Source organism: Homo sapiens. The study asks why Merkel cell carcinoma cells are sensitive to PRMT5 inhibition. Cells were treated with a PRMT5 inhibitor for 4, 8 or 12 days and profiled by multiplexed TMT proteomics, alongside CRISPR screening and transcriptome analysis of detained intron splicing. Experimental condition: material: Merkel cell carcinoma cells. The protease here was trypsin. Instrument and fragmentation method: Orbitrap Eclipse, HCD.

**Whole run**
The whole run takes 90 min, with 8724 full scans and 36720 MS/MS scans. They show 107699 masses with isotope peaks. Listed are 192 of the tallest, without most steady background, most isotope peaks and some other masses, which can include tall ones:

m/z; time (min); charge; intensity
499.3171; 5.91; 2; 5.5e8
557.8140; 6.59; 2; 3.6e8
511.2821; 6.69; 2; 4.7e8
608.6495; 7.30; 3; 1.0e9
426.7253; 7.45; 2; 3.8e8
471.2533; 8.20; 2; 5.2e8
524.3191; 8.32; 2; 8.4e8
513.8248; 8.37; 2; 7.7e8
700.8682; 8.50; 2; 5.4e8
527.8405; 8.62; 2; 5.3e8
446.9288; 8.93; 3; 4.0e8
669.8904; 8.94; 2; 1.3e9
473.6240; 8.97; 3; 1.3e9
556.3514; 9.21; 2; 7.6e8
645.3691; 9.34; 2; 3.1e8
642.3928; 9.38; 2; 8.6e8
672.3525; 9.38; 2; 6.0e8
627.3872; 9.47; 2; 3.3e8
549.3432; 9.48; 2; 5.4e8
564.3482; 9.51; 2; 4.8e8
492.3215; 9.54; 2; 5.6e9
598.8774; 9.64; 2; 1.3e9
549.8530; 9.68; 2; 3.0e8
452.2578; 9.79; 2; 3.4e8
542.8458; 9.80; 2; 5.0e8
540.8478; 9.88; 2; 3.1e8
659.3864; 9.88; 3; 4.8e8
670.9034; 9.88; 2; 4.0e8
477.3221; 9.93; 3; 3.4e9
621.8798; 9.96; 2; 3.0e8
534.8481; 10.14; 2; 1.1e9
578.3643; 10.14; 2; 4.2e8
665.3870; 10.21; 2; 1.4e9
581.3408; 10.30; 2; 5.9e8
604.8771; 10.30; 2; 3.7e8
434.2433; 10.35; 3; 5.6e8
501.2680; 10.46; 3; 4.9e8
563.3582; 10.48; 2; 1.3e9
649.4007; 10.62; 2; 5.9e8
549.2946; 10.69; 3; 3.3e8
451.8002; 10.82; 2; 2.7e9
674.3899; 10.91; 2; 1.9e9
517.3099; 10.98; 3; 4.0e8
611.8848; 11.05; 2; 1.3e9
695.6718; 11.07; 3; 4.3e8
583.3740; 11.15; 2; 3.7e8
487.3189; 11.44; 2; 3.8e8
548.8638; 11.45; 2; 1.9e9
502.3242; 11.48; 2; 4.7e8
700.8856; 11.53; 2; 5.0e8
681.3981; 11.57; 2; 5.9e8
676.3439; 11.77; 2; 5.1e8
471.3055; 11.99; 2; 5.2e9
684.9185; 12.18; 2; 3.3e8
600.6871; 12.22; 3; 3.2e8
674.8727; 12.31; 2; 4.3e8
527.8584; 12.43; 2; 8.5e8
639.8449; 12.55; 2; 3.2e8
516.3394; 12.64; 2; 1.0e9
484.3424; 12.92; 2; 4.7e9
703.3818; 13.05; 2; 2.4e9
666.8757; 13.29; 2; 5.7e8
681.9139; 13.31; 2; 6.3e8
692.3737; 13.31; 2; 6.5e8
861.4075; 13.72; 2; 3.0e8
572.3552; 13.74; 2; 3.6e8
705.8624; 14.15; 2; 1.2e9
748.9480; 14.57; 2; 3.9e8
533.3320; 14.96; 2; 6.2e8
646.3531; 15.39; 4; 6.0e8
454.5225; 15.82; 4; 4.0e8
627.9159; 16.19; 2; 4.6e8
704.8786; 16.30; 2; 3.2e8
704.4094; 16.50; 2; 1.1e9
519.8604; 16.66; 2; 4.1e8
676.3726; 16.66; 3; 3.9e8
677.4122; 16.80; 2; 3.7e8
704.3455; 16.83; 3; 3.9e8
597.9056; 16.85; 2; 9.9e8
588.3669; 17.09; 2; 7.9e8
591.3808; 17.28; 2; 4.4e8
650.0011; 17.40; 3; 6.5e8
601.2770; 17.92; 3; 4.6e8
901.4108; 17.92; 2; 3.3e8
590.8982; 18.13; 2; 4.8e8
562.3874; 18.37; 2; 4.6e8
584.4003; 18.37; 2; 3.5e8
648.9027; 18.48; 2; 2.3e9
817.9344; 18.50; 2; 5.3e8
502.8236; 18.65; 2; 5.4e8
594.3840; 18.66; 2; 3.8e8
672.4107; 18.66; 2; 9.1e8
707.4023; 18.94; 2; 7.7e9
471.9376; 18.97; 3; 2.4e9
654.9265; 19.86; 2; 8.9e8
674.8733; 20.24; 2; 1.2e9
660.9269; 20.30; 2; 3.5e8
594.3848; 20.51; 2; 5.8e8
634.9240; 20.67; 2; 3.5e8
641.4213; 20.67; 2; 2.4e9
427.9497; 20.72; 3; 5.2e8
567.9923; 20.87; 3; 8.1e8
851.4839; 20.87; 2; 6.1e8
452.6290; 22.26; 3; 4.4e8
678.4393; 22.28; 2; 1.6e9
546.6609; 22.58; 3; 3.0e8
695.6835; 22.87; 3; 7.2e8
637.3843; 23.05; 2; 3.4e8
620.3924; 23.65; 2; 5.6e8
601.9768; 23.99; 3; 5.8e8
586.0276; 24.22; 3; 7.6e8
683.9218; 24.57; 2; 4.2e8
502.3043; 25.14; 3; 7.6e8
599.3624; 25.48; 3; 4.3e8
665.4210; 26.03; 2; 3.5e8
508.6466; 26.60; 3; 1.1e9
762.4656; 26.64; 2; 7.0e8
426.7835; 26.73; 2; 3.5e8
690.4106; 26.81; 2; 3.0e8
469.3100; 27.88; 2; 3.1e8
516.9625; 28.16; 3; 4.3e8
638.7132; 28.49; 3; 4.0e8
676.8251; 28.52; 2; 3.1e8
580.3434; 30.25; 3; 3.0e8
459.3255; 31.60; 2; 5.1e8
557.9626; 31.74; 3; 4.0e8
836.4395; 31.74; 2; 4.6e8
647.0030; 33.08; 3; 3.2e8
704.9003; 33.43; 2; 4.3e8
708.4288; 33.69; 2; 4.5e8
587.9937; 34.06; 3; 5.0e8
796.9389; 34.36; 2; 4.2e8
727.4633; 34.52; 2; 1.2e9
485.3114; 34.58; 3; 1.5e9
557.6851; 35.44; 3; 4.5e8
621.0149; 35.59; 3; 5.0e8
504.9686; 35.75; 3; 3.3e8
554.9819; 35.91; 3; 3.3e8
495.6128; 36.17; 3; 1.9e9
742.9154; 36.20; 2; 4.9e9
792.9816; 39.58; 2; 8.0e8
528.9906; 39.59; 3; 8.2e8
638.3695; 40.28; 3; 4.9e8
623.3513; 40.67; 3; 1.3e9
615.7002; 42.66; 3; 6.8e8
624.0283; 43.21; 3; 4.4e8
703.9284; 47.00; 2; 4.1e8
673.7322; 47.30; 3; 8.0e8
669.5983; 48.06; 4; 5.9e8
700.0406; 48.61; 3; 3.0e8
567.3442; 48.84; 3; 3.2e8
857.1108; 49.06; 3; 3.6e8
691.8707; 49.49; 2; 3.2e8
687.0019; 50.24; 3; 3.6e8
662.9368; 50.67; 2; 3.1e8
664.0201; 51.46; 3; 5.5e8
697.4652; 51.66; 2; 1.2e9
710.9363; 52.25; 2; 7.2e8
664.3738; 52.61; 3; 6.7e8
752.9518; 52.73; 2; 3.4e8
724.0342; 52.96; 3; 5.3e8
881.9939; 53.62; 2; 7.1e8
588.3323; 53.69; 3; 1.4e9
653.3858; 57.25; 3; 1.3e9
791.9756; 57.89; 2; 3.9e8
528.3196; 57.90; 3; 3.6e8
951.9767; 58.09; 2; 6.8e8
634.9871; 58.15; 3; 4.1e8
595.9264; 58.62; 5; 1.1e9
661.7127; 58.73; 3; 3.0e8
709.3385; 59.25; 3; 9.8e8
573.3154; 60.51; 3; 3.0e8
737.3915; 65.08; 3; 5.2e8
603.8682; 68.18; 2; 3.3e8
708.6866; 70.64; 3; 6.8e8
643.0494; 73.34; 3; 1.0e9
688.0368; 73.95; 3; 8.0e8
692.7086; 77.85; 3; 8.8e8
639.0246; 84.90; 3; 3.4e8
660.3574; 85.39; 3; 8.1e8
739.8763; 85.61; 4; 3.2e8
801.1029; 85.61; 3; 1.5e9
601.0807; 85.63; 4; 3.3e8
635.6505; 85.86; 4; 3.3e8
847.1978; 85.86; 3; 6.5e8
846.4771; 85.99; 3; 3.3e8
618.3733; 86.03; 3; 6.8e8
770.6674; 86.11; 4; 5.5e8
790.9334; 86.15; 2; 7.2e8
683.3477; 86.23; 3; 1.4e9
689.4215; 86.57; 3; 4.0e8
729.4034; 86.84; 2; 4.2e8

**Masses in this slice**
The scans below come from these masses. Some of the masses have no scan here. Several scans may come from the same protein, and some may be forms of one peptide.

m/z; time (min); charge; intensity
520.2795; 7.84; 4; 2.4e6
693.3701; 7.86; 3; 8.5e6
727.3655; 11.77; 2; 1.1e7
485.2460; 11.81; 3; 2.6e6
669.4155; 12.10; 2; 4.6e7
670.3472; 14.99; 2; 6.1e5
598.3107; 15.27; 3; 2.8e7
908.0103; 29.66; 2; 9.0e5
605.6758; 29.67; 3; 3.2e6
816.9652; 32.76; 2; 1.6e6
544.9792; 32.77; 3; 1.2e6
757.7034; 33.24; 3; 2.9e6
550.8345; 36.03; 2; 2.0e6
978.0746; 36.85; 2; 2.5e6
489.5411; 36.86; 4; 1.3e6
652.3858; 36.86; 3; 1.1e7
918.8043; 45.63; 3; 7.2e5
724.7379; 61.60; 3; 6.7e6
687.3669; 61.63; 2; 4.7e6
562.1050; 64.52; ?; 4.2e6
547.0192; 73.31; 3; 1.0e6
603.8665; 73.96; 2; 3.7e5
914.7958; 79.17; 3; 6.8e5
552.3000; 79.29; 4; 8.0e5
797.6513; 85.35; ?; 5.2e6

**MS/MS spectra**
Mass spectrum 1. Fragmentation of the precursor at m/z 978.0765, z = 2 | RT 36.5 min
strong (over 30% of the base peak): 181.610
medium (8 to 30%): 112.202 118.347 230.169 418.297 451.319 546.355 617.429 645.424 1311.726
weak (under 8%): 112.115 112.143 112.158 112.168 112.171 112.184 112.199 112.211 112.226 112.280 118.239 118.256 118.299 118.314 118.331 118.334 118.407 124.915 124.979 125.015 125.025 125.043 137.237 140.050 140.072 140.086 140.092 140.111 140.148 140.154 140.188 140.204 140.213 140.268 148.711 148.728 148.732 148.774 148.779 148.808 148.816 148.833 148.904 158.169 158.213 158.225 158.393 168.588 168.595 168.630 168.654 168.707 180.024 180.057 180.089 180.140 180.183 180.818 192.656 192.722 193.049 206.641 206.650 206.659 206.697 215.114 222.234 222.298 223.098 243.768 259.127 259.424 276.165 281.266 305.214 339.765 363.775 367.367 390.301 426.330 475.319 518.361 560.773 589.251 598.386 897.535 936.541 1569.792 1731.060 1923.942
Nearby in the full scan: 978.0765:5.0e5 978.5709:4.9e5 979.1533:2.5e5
Peak annotations: 546.36 -> b3, 645.42 -> b4, 418.30 -> b1, 617.43 -> a4, 451.32 -> y1, 305.21 -> intact tag, 518.36 -> a3, 390.30 -> a1, 475.32 -> b2, 598.39 -> y2, 897.54 -> y5, 936.54 -> y6-H2O
Putative IDs:
- [+304.2071]-LGAVPATSGPTTFK[+304.2071] | 99%

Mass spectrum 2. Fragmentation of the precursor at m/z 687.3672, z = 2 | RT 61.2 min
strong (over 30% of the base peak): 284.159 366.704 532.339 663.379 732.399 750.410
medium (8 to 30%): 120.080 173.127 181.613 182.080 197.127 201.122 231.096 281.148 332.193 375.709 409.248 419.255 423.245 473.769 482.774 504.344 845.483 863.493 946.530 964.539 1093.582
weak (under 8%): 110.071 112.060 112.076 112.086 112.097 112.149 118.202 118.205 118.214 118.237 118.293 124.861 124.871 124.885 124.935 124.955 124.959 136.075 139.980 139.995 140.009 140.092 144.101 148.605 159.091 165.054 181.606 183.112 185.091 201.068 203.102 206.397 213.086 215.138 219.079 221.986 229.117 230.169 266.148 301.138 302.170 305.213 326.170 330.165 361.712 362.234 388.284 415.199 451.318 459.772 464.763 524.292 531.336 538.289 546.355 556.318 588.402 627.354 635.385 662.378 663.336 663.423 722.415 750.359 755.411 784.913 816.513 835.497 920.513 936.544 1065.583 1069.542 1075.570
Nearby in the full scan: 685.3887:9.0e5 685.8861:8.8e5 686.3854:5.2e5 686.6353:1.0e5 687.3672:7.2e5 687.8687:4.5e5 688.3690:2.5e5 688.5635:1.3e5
Peak annotations: 663.38 -> b4, 750.41 -> b5, 532.34 -> b3, 732.40 -> b5-H2O, 284.16 -> internal-SLT-H2O, 863.49 -> b6, 946.53 -> b7-H2O, 231.10 -> internal-TE, 1093.58 -> b8, 173.13 -> internal-SL-CO, 419.26 -> b2, 504.34 -> a3, 964.54 -> b7, 197.13 -> internal-LT-H2O, 182.08 -> y1, 281.15 -> y2, 201.12 -> internal-SL, 845.48 -> b6-H2O, 201.07 -> internal-MS-H2O, 1075.57 -> b8-H2O, 213.09 -> internal-TE-H2O, 305.21 -> intact tag, 136.08 -> Y immonium, 835.50 -> a6, 722.42 -> a5, 635.39 -> a4, 183.11 -> internal-SL-H2O, 215.14 -> internal-LT, 219.08 -> internal-MS, 203.10 -> internal-TE-CO, 362.23 -> b1, 302.17 -> internal-SLT, 1065.58 -> a8, 330.17 -> internal-TEV, 936.54 -> a7, 229.12 -> internal-EV
Putative IDs:
- [+304.2071]-GGIMSLTEVY | 99%

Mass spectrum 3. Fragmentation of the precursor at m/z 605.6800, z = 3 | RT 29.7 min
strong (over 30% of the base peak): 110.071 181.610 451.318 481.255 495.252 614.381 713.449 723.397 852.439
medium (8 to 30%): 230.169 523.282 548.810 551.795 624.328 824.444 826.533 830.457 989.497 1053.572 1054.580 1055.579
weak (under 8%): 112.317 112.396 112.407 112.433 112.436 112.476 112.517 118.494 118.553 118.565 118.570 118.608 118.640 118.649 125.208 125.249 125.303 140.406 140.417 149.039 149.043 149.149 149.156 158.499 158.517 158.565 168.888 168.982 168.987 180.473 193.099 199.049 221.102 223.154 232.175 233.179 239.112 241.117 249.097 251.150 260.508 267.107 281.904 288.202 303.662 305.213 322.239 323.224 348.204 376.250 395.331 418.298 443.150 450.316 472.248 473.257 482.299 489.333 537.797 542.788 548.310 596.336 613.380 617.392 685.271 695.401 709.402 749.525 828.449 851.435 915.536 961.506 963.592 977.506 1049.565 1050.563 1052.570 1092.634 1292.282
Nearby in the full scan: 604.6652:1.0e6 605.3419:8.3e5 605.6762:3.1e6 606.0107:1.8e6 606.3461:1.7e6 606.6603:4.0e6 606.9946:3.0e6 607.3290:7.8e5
Peak annotations: 852.44 -> b4, 495.25 -> b5²⁺, 713.45 -> y3, 614.38 -> y2, 110.07 -> H immonium, 451.32 -> y1, 723.40 -> b3, 624.33 -> b2, 551.80 -> b6²⁺, 826.53 -> y4, 989.50 -> b5, 824.44 -> a4, 523.28 -> b1, 305.21 -> intact tag, 223.15 -> internal-HI-CO, 963.59 -> y5, 695.40 -> a3, 267.11 -> internal-EH, 482.30 -> y5²⁺, 961.51 -> a5, 596.34 -> a2, 249.10 -> internal-EH-H2O, 251.15 -> internal-HI, 542.79 -> b6-H2O²⁺, 239.11 -> internal-EH-CO, 1092.63 -> y6
Putative IDs:
- [+304.2071]-W[+31.9898]TVEHIVYK[+304.2071] | 90%

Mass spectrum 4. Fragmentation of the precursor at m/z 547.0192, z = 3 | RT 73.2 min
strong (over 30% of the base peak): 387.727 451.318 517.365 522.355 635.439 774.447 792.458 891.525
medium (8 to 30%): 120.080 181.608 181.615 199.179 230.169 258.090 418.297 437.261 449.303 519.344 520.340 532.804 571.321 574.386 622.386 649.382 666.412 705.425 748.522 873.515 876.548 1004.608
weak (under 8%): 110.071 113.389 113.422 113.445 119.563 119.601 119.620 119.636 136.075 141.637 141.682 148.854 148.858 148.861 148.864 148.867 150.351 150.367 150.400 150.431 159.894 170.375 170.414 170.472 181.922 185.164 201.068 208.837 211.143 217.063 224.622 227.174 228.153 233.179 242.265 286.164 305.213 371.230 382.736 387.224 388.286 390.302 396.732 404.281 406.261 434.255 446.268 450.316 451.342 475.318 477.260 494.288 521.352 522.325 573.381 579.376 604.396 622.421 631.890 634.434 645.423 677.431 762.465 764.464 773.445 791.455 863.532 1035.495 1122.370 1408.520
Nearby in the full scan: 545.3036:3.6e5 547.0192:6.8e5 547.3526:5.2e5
Peak annotations: 522.36 -> y2, 774.45 -> b5-H2O, 451.32 -> y1, 792.46 -> b5, 891.53 -> b6, 635.44 -> y3, 517.37 -> b2, 705.43 -> b4, 574.39 -> b3, 418.30 -> b1, 873.52 -> b6-H2O, 1004.61 -> b7, 748.52 -> y4, 199.18 -> internal-LL-CO, 305.21 -> intact tag, 227.17 -> internal-LL, 390.30 -> a1, 863.53 -> a6, 677.43 -> a4, 764.46 -> a5
Putative IDs:
- [+304.2071]-LVGMSVLLAK[+304.2071] | 99%

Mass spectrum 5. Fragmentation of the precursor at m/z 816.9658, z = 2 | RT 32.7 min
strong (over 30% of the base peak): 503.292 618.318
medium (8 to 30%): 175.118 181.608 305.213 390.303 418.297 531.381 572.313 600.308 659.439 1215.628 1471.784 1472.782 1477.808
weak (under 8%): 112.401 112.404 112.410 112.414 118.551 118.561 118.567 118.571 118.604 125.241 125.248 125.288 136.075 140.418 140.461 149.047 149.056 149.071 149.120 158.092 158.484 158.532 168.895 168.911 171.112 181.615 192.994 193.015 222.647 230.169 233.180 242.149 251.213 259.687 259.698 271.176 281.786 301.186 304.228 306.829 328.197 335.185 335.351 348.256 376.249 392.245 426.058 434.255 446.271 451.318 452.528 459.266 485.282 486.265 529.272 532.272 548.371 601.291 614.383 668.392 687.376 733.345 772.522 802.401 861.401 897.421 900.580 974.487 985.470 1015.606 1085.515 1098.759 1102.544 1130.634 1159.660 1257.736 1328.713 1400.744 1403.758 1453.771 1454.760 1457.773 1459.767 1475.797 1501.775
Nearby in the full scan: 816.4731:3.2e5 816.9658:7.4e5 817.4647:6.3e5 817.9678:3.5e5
Peak annotations: 503.29 -> y5, 618.32 -> y6, 418.30 -> b1, 659.44 -> b3, 531.38 -> b2, 305.21 -> intact tag, 1215.63 -> y11, 390.30 -> a1, 175.12 -> y1, 600.31 -> y6-H2O, 772.52 -> b4, 1130.63 -> b7, 1102.54 -> y10, 1015.61 -> b6, 974.49 -> y9, 486.27 -> y5-NH3, 328.20 -> y3-NH3, 861.40 -> y8, 601.29 -> y6-NH3, 900.58 -> b5, 733.35 -> y7, 158.09 -> y1-NH3, 242.15 -> internal-IQ, 446.27 -> y4, 271.18 -> y2-NH3, 171.11 -> internal-GI, 1085.52 -> y10-NH3, 485.28 -> y5-H2O
Putative IDs:
- [+304.2071]-LIQIQDN[+0.9840]GTGIR | 99%

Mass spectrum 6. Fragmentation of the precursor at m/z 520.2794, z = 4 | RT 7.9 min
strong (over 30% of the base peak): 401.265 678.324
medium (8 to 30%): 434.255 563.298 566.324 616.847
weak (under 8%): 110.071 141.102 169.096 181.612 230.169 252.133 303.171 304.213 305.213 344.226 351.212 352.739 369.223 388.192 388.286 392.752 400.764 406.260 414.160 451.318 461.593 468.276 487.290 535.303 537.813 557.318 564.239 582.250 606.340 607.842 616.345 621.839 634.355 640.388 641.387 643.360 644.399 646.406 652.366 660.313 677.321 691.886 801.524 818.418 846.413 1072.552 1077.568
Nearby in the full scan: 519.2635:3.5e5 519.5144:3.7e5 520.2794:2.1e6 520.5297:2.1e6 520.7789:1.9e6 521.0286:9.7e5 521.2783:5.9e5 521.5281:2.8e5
Peak annotations: 401.27 -> y4²⁺, 678.32 -> b3, 616.85 -> y9²⁺, 566.32 -> y8²⁺, 434.26 -> b1, 563.30 -> b2, 607.84 -> y9-H2O²⁺, 392.75 -> y4-NH3²⁺, 643.36 -> y10-H2O²⁺, 846.41 -> b5, 660.31 -> b3-H2O, 451.32 -> y1, 652.37 -> y10²⁺, 537.81 -> y7²⁺, 305.21 -> intact tag, 557.32 -> y8-H2O²⁺, 351.21 -> internal-PPR, 141.10 -> internal-PA-CO, 691.89 -> y11-H2O²⁺, 487.29 -> y6²⁺, 535.30 -> a2, 169.10 -> internal-PA, 818.42 -> a5, 801.52 -> y4, 352.74 -> y3²⁺, 406.26 -> a1, 304.21 -> y2²⁺, 344.23 -> y3-NH3²⁺
Putative IDs:
- [+304.2071]-EEDPATGTGDPPRK[+304.2071] | 99%

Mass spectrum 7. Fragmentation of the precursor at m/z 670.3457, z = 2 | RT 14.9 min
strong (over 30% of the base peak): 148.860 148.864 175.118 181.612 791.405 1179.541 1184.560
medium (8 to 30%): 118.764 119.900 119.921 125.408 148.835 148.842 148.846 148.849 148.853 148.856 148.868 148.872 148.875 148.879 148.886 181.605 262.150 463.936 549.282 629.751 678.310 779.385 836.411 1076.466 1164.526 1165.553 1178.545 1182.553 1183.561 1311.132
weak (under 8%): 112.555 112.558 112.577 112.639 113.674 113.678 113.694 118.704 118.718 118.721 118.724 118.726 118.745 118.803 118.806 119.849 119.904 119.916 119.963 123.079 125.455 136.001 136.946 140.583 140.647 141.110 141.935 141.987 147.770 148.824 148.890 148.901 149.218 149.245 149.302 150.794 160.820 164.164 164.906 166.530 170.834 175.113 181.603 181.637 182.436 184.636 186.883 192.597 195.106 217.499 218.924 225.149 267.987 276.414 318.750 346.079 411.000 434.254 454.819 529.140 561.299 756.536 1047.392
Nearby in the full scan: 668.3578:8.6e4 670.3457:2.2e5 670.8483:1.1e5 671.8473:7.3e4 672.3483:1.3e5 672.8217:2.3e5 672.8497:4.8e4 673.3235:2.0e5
Peak annotations: 791.41 -> y7, 175.12 -> y1, 836.41 -> b5, 549.28 -> b2, 779.39 -> b4, 434.25 -> b1, 561.30 -> y5
Putative IDs:
- [+304.2071]-EDVMGITDR | 90%

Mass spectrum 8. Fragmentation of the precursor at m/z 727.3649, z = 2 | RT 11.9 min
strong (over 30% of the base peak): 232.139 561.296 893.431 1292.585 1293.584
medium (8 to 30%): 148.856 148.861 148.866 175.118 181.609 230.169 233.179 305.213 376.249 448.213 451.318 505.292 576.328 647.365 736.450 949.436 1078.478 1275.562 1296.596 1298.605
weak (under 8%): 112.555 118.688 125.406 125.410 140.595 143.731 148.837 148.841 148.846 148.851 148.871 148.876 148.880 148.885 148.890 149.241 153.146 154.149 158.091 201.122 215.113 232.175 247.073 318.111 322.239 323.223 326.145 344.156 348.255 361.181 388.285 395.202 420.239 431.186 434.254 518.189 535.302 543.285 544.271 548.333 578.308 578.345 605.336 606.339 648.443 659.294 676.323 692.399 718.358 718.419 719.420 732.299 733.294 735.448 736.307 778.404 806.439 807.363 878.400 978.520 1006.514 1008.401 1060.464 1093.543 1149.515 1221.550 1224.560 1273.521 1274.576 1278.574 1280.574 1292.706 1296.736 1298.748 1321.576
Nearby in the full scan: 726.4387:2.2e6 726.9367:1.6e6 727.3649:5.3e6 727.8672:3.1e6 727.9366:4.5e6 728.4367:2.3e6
Peak annotations: 561.30 -> y5, 893.43 -> b6, 232.14 -> y2, 949.44 -> y9, 647.37 -> b4, 576.33 -> b3, 376.25 -> b1, 175.12 -> y1, 448.21 -> y4, 305.21 -> intact tag, 505.29 -> b2, 1078.48 -> y10, 348.26 -> a1, 676.32 -> y6, 878.40 -> y8, 215.11 -> y2-NH3, 718.36 -> precursor-H2O²⁺, 158.09 -> y1-NH3, 544.27 -> y5-NH3, 778.40 -> b5, 431.19 -> y4-NH3, 318.11 -> internal-AMD, 543.29 -> y5-H2O, 344.16 -> y3-NH3, 807.36 -> y7, 548.33 -> a3, 659.29 -> y6-NH3, 1093.54 -> b8, 361.18 -> y3, 1060.46 -> y10-H2O, 978.52 -> a7, 1006.51 -> b7
Putative IDs:
- [+304.2071]-AEAAMDISEGR | 99%

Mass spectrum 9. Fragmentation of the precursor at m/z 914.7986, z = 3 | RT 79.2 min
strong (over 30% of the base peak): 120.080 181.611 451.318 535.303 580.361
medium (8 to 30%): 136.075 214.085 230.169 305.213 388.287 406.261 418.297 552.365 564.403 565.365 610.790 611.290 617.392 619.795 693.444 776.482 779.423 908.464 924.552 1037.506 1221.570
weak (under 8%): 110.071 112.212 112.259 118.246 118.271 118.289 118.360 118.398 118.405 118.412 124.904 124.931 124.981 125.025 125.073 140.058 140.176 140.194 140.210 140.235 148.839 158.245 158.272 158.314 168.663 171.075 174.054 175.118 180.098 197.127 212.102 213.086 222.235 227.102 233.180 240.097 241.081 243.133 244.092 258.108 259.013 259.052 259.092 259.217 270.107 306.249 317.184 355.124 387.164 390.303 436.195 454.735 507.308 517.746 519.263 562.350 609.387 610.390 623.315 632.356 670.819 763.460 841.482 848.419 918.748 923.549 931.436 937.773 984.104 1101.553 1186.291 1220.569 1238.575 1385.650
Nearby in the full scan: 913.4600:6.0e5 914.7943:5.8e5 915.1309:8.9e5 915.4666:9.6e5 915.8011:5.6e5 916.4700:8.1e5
Peak annotations: 451.32 -> y1, 535.30 -> b2, 580.36 -> y2, 120.08 -> F immonium, 305.21 -> intact tag, 779.42 -> b4, 693.44 -> y3, 908.46 -> b5, 1037.51 -> b6, 776.48 -> y4-CH4SO, 406.26 -> b1, 1385.65 -> b9, 632.36 -> b3, 923.55 -> y5-CH4SO, 1220.57 -> b8-H2O, 507.31 -> a2, 1238.58 -> b8, 562.35 -> y2-H2O
Putative IDs:
- [+304.2071]-TEPFEENSFLEQFM[+15.9949]IEK[+304.2071] | 99%

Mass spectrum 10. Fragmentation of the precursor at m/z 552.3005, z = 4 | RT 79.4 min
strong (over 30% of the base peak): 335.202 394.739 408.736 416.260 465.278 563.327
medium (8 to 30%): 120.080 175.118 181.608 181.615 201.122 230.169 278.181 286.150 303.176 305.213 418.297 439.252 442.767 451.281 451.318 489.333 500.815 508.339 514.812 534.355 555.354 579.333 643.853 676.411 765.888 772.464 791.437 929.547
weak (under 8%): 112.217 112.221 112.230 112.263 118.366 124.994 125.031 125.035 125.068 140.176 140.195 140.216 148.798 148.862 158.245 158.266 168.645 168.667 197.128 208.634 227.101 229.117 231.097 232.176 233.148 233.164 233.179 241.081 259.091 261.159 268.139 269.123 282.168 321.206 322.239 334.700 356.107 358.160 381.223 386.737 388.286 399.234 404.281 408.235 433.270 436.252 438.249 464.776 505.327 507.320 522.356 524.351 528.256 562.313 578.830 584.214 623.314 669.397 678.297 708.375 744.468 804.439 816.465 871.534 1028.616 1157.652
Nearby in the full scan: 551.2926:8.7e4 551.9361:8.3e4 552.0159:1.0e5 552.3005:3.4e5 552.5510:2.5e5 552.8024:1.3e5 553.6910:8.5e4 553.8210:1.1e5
Peak annotations: 408.74 -> b4²⁺, 465.28 -> b5²⁺, 563.33 -> y4, 335.20 -> b3²⁺, 416.26 -> y3, 120.08 -> F immonium, 514.81 -> b6²⁺, 579.33 -> b7²⁺, 765.89 -> b10²⁺, 303.18 -> y2, 175.12 -> y1, 791.44 -> y6, 676.41 -> y5, 418.30 -> b1, 305.21 -> intact tag, 643.85 -> b8²⁺, 929.55 -> b5, 555.35 -> b2, 286.15 -> y2-NH3, 278.18 -> b2²⁺, 201.12 -> internal-VE-CO, 1028.62 -> b6, 816.47 -> b4, 233.16 -> internal-FL-CO, 669.40 -> b3, 241.08 -> internal-EE-H2O, 259.09 -> internal-EE, 708.38 -> b9²⁺, 229.12 -> internal-VE, 261.16 -> internal-FL, 282.17 -> y4²⁺, 358.16 -> internal-VEE, 399.23 -> y3-NH3, 1157.65 -> b7, 208.63 -> y3²⁺, 231.10 -> internal-EE-CO
Putative IDs:
- [+304.2071]-LHNFLVEEEDLFLQR | 99%

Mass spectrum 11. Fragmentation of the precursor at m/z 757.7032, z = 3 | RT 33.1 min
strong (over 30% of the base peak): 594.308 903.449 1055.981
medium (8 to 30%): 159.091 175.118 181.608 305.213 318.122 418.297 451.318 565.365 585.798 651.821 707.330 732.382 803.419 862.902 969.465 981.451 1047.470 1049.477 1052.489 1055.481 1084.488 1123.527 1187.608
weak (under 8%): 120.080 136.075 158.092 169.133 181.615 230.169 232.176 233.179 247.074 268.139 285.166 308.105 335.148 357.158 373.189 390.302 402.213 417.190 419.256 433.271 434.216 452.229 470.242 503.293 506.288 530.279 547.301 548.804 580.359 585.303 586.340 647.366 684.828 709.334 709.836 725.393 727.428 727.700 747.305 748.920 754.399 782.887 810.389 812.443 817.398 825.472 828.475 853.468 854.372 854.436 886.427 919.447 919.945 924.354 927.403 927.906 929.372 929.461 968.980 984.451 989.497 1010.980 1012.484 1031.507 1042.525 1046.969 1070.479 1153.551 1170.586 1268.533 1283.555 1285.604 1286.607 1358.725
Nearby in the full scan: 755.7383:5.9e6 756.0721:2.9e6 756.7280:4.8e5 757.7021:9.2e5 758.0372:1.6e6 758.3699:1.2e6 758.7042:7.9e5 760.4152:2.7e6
Peak annotations: 594.31 -> y9²⁺, 903.45 -> y7, 1084.49 -> b6, 175.12 -> y1, 651.82 -> y10²⁺, 418.30 -> b1, 585.80 -> y9-NH3²⁺, 318.12 -> y2-NH3, 565.37 -> b2, 707.33 -> y5, 305.21 -> intact tag, 969.47 -> b5, 862.90 -> b11²⁺, 1187.61 -> y9, 390.30 -> a1, 120.08 -> F immonium, 709.84 -> y11²⁺ iso1, 335.15 -> y2, 927.91 -> y14²⁺ iso1, 709.33 -> y11²⁺, 285.17 -> internal-QR, 1170.59 -> y9-NH3, 725.39 -> b3, 684.83 -> b8²⁺, 547.30 -> y4, 927.40 -> y14²⁺, 434.22 -> y3, 919.95 -> b12²⁺ iso1, 158.09 -> y1-NH3, 854.44 -> b4, 357.16 -> internal-PVC[+57.0215], 1042.53 -> y8-NH3, 308.11 -> internal-FC[+57.0215], 470.24 -> internal-PVC[+57.0215]L, 417.19 -> y3-NH3, 530.28 -> y8²⁺, 886.43 -> y7-NH3, 782.89 -> b10²⁺, 452.23 -> y7²⁺, 968.98 -> b13²⁺, 373.19 -> internal-VC[+57.0215]L, 1286.61 -> y10-NH3 iso1, 1285.60 -> y10-NH3, 919.45 -> b12²⁺
Putative IDs:
- [+304.2071]-LFC[+57.0215]EDDQRPVC[+57.0215]LVC[+57.0215]R | 99%
Further peaks fit a co-eluting peptide: [+304.2071]-NSPEAWC[+57.0215]AAGNC[+57.0215]FSLQR (3+), giving 503.29 -> y4, 506.29 -> b2, 732.38 -> b4, 803.42 -> b5, 810.39 -> y6, 981.45 -> y8, 989.50 -> b6, 1052.49 -> y9, 1123.53 -> y10, 1283.56 -> y11

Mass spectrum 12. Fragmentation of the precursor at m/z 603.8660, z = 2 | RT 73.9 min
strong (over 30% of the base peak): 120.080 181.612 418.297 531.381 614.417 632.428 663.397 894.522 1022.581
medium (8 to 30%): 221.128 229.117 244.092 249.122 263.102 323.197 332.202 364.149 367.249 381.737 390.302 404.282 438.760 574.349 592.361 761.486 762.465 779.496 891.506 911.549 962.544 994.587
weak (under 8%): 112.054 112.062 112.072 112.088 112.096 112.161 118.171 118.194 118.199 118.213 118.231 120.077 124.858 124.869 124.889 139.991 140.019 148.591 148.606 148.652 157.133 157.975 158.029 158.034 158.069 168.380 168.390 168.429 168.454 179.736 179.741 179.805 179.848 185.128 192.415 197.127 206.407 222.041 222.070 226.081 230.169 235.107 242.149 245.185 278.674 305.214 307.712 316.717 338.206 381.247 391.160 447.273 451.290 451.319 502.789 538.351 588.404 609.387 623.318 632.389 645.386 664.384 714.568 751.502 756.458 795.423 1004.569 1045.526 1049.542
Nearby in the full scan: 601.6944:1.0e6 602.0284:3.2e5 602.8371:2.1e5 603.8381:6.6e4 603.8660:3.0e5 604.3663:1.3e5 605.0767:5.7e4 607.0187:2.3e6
Peak annotations: 663.40 -> b4, 762.47 -> b5, 891.51 -> b6, 962.54 -> b7, 592.36 -> b3, 574.35 -> b3-H2O, 404.28 -> b1, 645.39 -> b4-H2O, 305.21 -> intact tag, 245.19 -> y2
Putative IDs:
- [+304.2071]-VTSAVEALL | 99%

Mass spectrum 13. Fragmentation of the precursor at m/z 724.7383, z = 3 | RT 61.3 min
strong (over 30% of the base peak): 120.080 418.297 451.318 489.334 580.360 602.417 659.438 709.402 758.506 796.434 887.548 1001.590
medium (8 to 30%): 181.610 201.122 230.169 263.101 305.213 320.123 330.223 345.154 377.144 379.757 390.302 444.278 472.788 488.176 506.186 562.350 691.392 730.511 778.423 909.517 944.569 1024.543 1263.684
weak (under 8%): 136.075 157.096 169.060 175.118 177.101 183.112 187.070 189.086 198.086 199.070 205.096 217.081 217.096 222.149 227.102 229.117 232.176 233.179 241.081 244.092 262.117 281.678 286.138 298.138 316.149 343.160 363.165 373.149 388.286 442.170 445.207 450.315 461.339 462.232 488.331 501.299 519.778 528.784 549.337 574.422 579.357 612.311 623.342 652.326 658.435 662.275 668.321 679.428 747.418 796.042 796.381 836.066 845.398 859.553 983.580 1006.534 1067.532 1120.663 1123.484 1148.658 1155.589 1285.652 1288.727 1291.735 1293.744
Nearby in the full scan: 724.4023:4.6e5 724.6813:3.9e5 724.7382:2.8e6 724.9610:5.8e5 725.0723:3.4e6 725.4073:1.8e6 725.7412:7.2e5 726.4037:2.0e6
Peak annotations: 659.44 -> b4, 451.32 -> y1, 796.43 -> y4, 580.36 -> y2, 758.51 -> b5, 489.33 -> b2, 602.42 -> b3, 887.55 -> b6, 418.30 -> b1, 709.40 -> y3, 120.08 -> F immonium, 1001.59 -> b8, 1263.68 -> b10, 377.14 -> internal-GGFD, 305.21 -> intact tag, 263.10 -> internal-FD, 944.57 -> b7, 1024.54 -> y6, 909.52 -> y5, 730.51 -> a5, 201.12 -> internal-LS, 320.12 -> internal-GFD, 562.35 -> y2-H2O, 691.39 -> y3-H2O, 390.30 -> a1, 778.42 -> y4-H2O, 262.12 -> internal-GGF, 217.08 -> internal-SE, 177.10 -> internal-GF-CO, 229.12 -> internal-VE, 286.14 -> internal-GVE, 244.09 -> internal-EGG, 169.06 -> internal-EG-H2O, 205.10 -> internal-GF, 189.09 -> internal-SE-CO, 574.42 -> a3, 298.14 -> internal-DLS-H2O, 859.55 -> a6, 281.68 -> y2-H2O²⁺, 1148.66 -> b9, 316.15 -> internal-DLS, 199.07 -> internal-SE-H2O, 1120.66 -> a9, 157.10 -> internal-GV, 983.58 -> b8-H2O, 461.34 -> a2, 183.11 -> internal-LS-H2O, 1285.65 -> y9, 343.16 -> internal-GVEG, 187.07 -> internal-EG, 1006.53 -> y6-H2O
Putative IDs:
- [+304.2071]-LAIGVEGGFDLSEEK[+304.2071] | 99%

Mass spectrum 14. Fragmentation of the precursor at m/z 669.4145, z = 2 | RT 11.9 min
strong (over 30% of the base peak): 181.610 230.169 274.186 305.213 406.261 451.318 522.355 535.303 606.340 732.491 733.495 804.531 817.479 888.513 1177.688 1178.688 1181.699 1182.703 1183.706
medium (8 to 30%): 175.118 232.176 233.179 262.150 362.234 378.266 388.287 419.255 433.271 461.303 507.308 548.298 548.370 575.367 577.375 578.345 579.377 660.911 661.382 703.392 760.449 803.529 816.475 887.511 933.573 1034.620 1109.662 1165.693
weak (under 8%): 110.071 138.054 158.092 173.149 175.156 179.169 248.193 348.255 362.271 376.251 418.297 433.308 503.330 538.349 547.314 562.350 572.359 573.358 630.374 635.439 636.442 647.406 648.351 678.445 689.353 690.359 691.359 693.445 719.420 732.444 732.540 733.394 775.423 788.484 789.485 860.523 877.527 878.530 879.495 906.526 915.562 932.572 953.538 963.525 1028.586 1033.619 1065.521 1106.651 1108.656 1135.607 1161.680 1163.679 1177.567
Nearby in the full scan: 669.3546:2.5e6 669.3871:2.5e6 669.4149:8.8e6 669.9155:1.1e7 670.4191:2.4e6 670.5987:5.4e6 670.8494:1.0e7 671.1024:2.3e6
Peak annotations: 451.32 -> y1, 535.30 -> b2, 732.49 -> y4, 606.34 -> b3, 305.21 -> intact tag, 522.36 -> y2, 406.26 -> b1, 578.35 -> a3, 816.48 -> b5, 803.53 -> y5, 887.51 -> b6, 507.31 -> a2, 703.39 -> b4, 378.27 -> a1, 932.57 -> y6, 433.31 -> y1-H2O, 635.44 -> y3, 788.48 -> a5
Putative IDs:
- [+304.2071]-TEAPLAK[+304.2071] | 99%

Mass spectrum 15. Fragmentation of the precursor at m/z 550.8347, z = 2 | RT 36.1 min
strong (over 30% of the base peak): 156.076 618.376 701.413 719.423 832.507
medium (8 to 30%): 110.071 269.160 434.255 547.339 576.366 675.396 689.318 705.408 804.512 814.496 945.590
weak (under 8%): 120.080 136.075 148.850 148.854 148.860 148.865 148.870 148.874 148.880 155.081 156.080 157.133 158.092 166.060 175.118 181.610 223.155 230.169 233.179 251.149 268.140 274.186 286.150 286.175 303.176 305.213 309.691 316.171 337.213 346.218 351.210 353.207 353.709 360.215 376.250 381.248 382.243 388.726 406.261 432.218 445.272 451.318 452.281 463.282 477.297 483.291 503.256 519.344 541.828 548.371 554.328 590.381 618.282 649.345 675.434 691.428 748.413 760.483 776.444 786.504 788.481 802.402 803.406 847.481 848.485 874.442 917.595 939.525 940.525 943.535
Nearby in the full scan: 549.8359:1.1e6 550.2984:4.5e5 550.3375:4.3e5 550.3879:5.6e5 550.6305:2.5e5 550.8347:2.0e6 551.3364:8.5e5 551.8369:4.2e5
Peak annotations: 156.08 -> y1, 719.42 -> b4, 832.51 -> b5, 618.38 -> b3, 701.41 -> b4-H2O, 110.07 -> H immonium, 814.50 -> b5-H2O, 269.16 -> y2, 434.26 -> b1, 547.34 -> b2, 945.59 -> b6, 804.51 -> a5, 251.15 -> y2-H2O, 305.21 -> intact tag, 691.43 -> a4, 917.60 -> a6, 382.24 -> y3, 519.34 -> a2, 590.38 -> a3, 406.26 -> a1, 541.83 -> precursor-H2O²⁺, 483.29 -> y4, 286.18 -> internal-LAT, 554.33 -> y5
Putative IDs:
- [+304.2071]-ELATLLH | 99%

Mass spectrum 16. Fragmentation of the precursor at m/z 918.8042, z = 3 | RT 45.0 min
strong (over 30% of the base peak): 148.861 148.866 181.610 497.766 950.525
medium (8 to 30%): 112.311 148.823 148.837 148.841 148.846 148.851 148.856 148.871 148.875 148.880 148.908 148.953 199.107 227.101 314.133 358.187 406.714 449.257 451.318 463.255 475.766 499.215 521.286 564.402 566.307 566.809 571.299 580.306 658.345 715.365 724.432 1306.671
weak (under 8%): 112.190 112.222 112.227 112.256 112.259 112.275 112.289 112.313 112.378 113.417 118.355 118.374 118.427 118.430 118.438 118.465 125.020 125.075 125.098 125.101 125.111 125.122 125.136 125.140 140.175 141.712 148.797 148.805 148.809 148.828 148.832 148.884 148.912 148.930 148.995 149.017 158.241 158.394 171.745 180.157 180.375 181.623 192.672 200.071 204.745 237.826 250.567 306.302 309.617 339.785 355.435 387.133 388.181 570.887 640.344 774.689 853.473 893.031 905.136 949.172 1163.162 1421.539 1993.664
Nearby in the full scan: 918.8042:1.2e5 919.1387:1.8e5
Peak annotations: 497.77 -> b7-H2O²⁺, 950.53 -> y5, 451.32 -> y1, 463.26 -> b6²⁺, 358.19 -> b4²⁺, 571.30 -> b8-H2O²⁺, 724.43 -> y3, 475.77 -> y5²⁺, 658.35 -> b3, 406.71 -> b5²⁺, 564.40 -> y2, 715.37 -> b4, 1306.67 -> b9, 580.31 -> b8²⁺, 521.29 -> b2, 314.13 -> internal-PES, 499.22 -> internal-PESGQ, 853.47 -> y4, 387.13 -> internal-PEC[+57.0215]
Putative IDs:
- [+304.2071]-SEHGPISFFPESGQPEC[+57.0215]LK[+304.2071] | 99%

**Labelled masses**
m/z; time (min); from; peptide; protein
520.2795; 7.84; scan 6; [+304.2071]-EEDPATGTGDPPRK[+304.2071]; USP5
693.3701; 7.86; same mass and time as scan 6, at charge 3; [+304.2071]-EEDPATGTGDPPRK[+304.2071]; USP5
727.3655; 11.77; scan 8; [+304.2071]-AEAAMDISEGR; USP5
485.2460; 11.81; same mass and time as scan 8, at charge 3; [+304.2071]-AEAAMDISEGR; USP5
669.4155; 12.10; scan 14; [+304.2071]-TEAPLAK[+304.2071]; MAP4
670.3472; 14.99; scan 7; [+304.2071]-EDVMGITDR; TRIM4
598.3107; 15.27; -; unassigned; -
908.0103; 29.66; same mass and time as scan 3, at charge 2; [+304.2071]-W[+31.9898]TVEHIVYK[+304.2071]; MLH1
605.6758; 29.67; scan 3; [+304.2071]-W[+31.9898]TVEHIVYK[+304.2071]; MLH1
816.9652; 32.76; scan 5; [+304.2071]-LIQIQDN[+0.9840]GTGIR; MLH1
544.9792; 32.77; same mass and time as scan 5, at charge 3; [+304.2071]-LIQIQDN[+0.9840]GTGIR; MLH1
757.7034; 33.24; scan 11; [+304.2071]-LFC[+57.0215]EDDQRPVC[+57.0215]LVC[+57.0215]R; TRIM4
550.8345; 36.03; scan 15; [+304.2071]-ELATLLH; NHEJ1
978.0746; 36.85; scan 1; [+304.2071]-LGAVPATSGPTTFK[+304.2071]; ZNF512
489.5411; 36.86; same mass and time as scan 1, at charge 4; [+304.2071]-LGAVPATSGPTTFK[+304.2071]; ZNF512
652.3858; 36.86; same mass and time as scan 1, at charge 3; [+304.2071]-LGAVPATSGPTTFK[+304.2071]; ZNF512
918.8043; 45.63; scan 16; [+304.2071]-SEHGPISFFPESGQPEC[+57.0215]LK[+304.2071]; ZNF512
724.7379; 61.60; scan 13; [+304.2071]-LAIGVEGGFDLSEEK[+304.2071]; USP5
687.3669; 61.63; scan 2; [+304.2071]-GGIMSLTEVY; VPS36
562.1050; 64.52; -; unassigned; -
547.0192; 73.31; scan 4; [+304.2071]-LVGMSVLLAK[+304.2071]; VPS36
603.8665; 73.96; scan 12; [+304.2071]-VTSAVEALL; USP5
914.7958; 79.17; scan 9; [+304.2071]-TEPFEENSFLEQFM[+15.9949]IEK[+304.2071]; NHEJ1
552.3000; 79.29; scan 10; [+304.2071]-LHNFLVEEEDLFLQR; TRIM4
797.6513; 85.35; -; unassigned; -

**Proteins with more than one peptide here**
- Scans 1 and 16: 2 peptides of Zinc finger protein 512 (ZNF512, Q96ME7). These scans cover residues 5-18 and 308-326 of its 567 residues.
- Scans 2 and 4: 2 peptides of Vacuolar protein-sorting-associated protein 36 (VPS36, Q86VN1). These scans cover residues 261-270 and 345-354 of its 386 residues.
- Scans 3 and 5: 2 peptides of DNA mismatch repair protein Mlh1 (MLH1, P40692). These scans cover residues 58-69 and 714-722 of its 756 residues.
- Scans 6, 8, 12 and 13: 4 peptides of Ubiquitin carboxyl-terminal hydrolase 5 (USP5, P45974). These scans cover residues 81-94, 99-113, 147-155 and 768-778 of its 858 residues.
- Scans 7, 10 and 11: 3 peptides of E3 ubiquitin-protein ligase TRIM4 (TRIM4, Q9C037). These scans cover residues 96-110, 206-220 and 399-407 of its 500 residues.
- Scans 9 and 15: 2 peptides of Non-homologous end-joining factor 1 (NHEJ1, Q9H9Q4). These scans cover residues 152-158 and 181-197 of its 299 residues.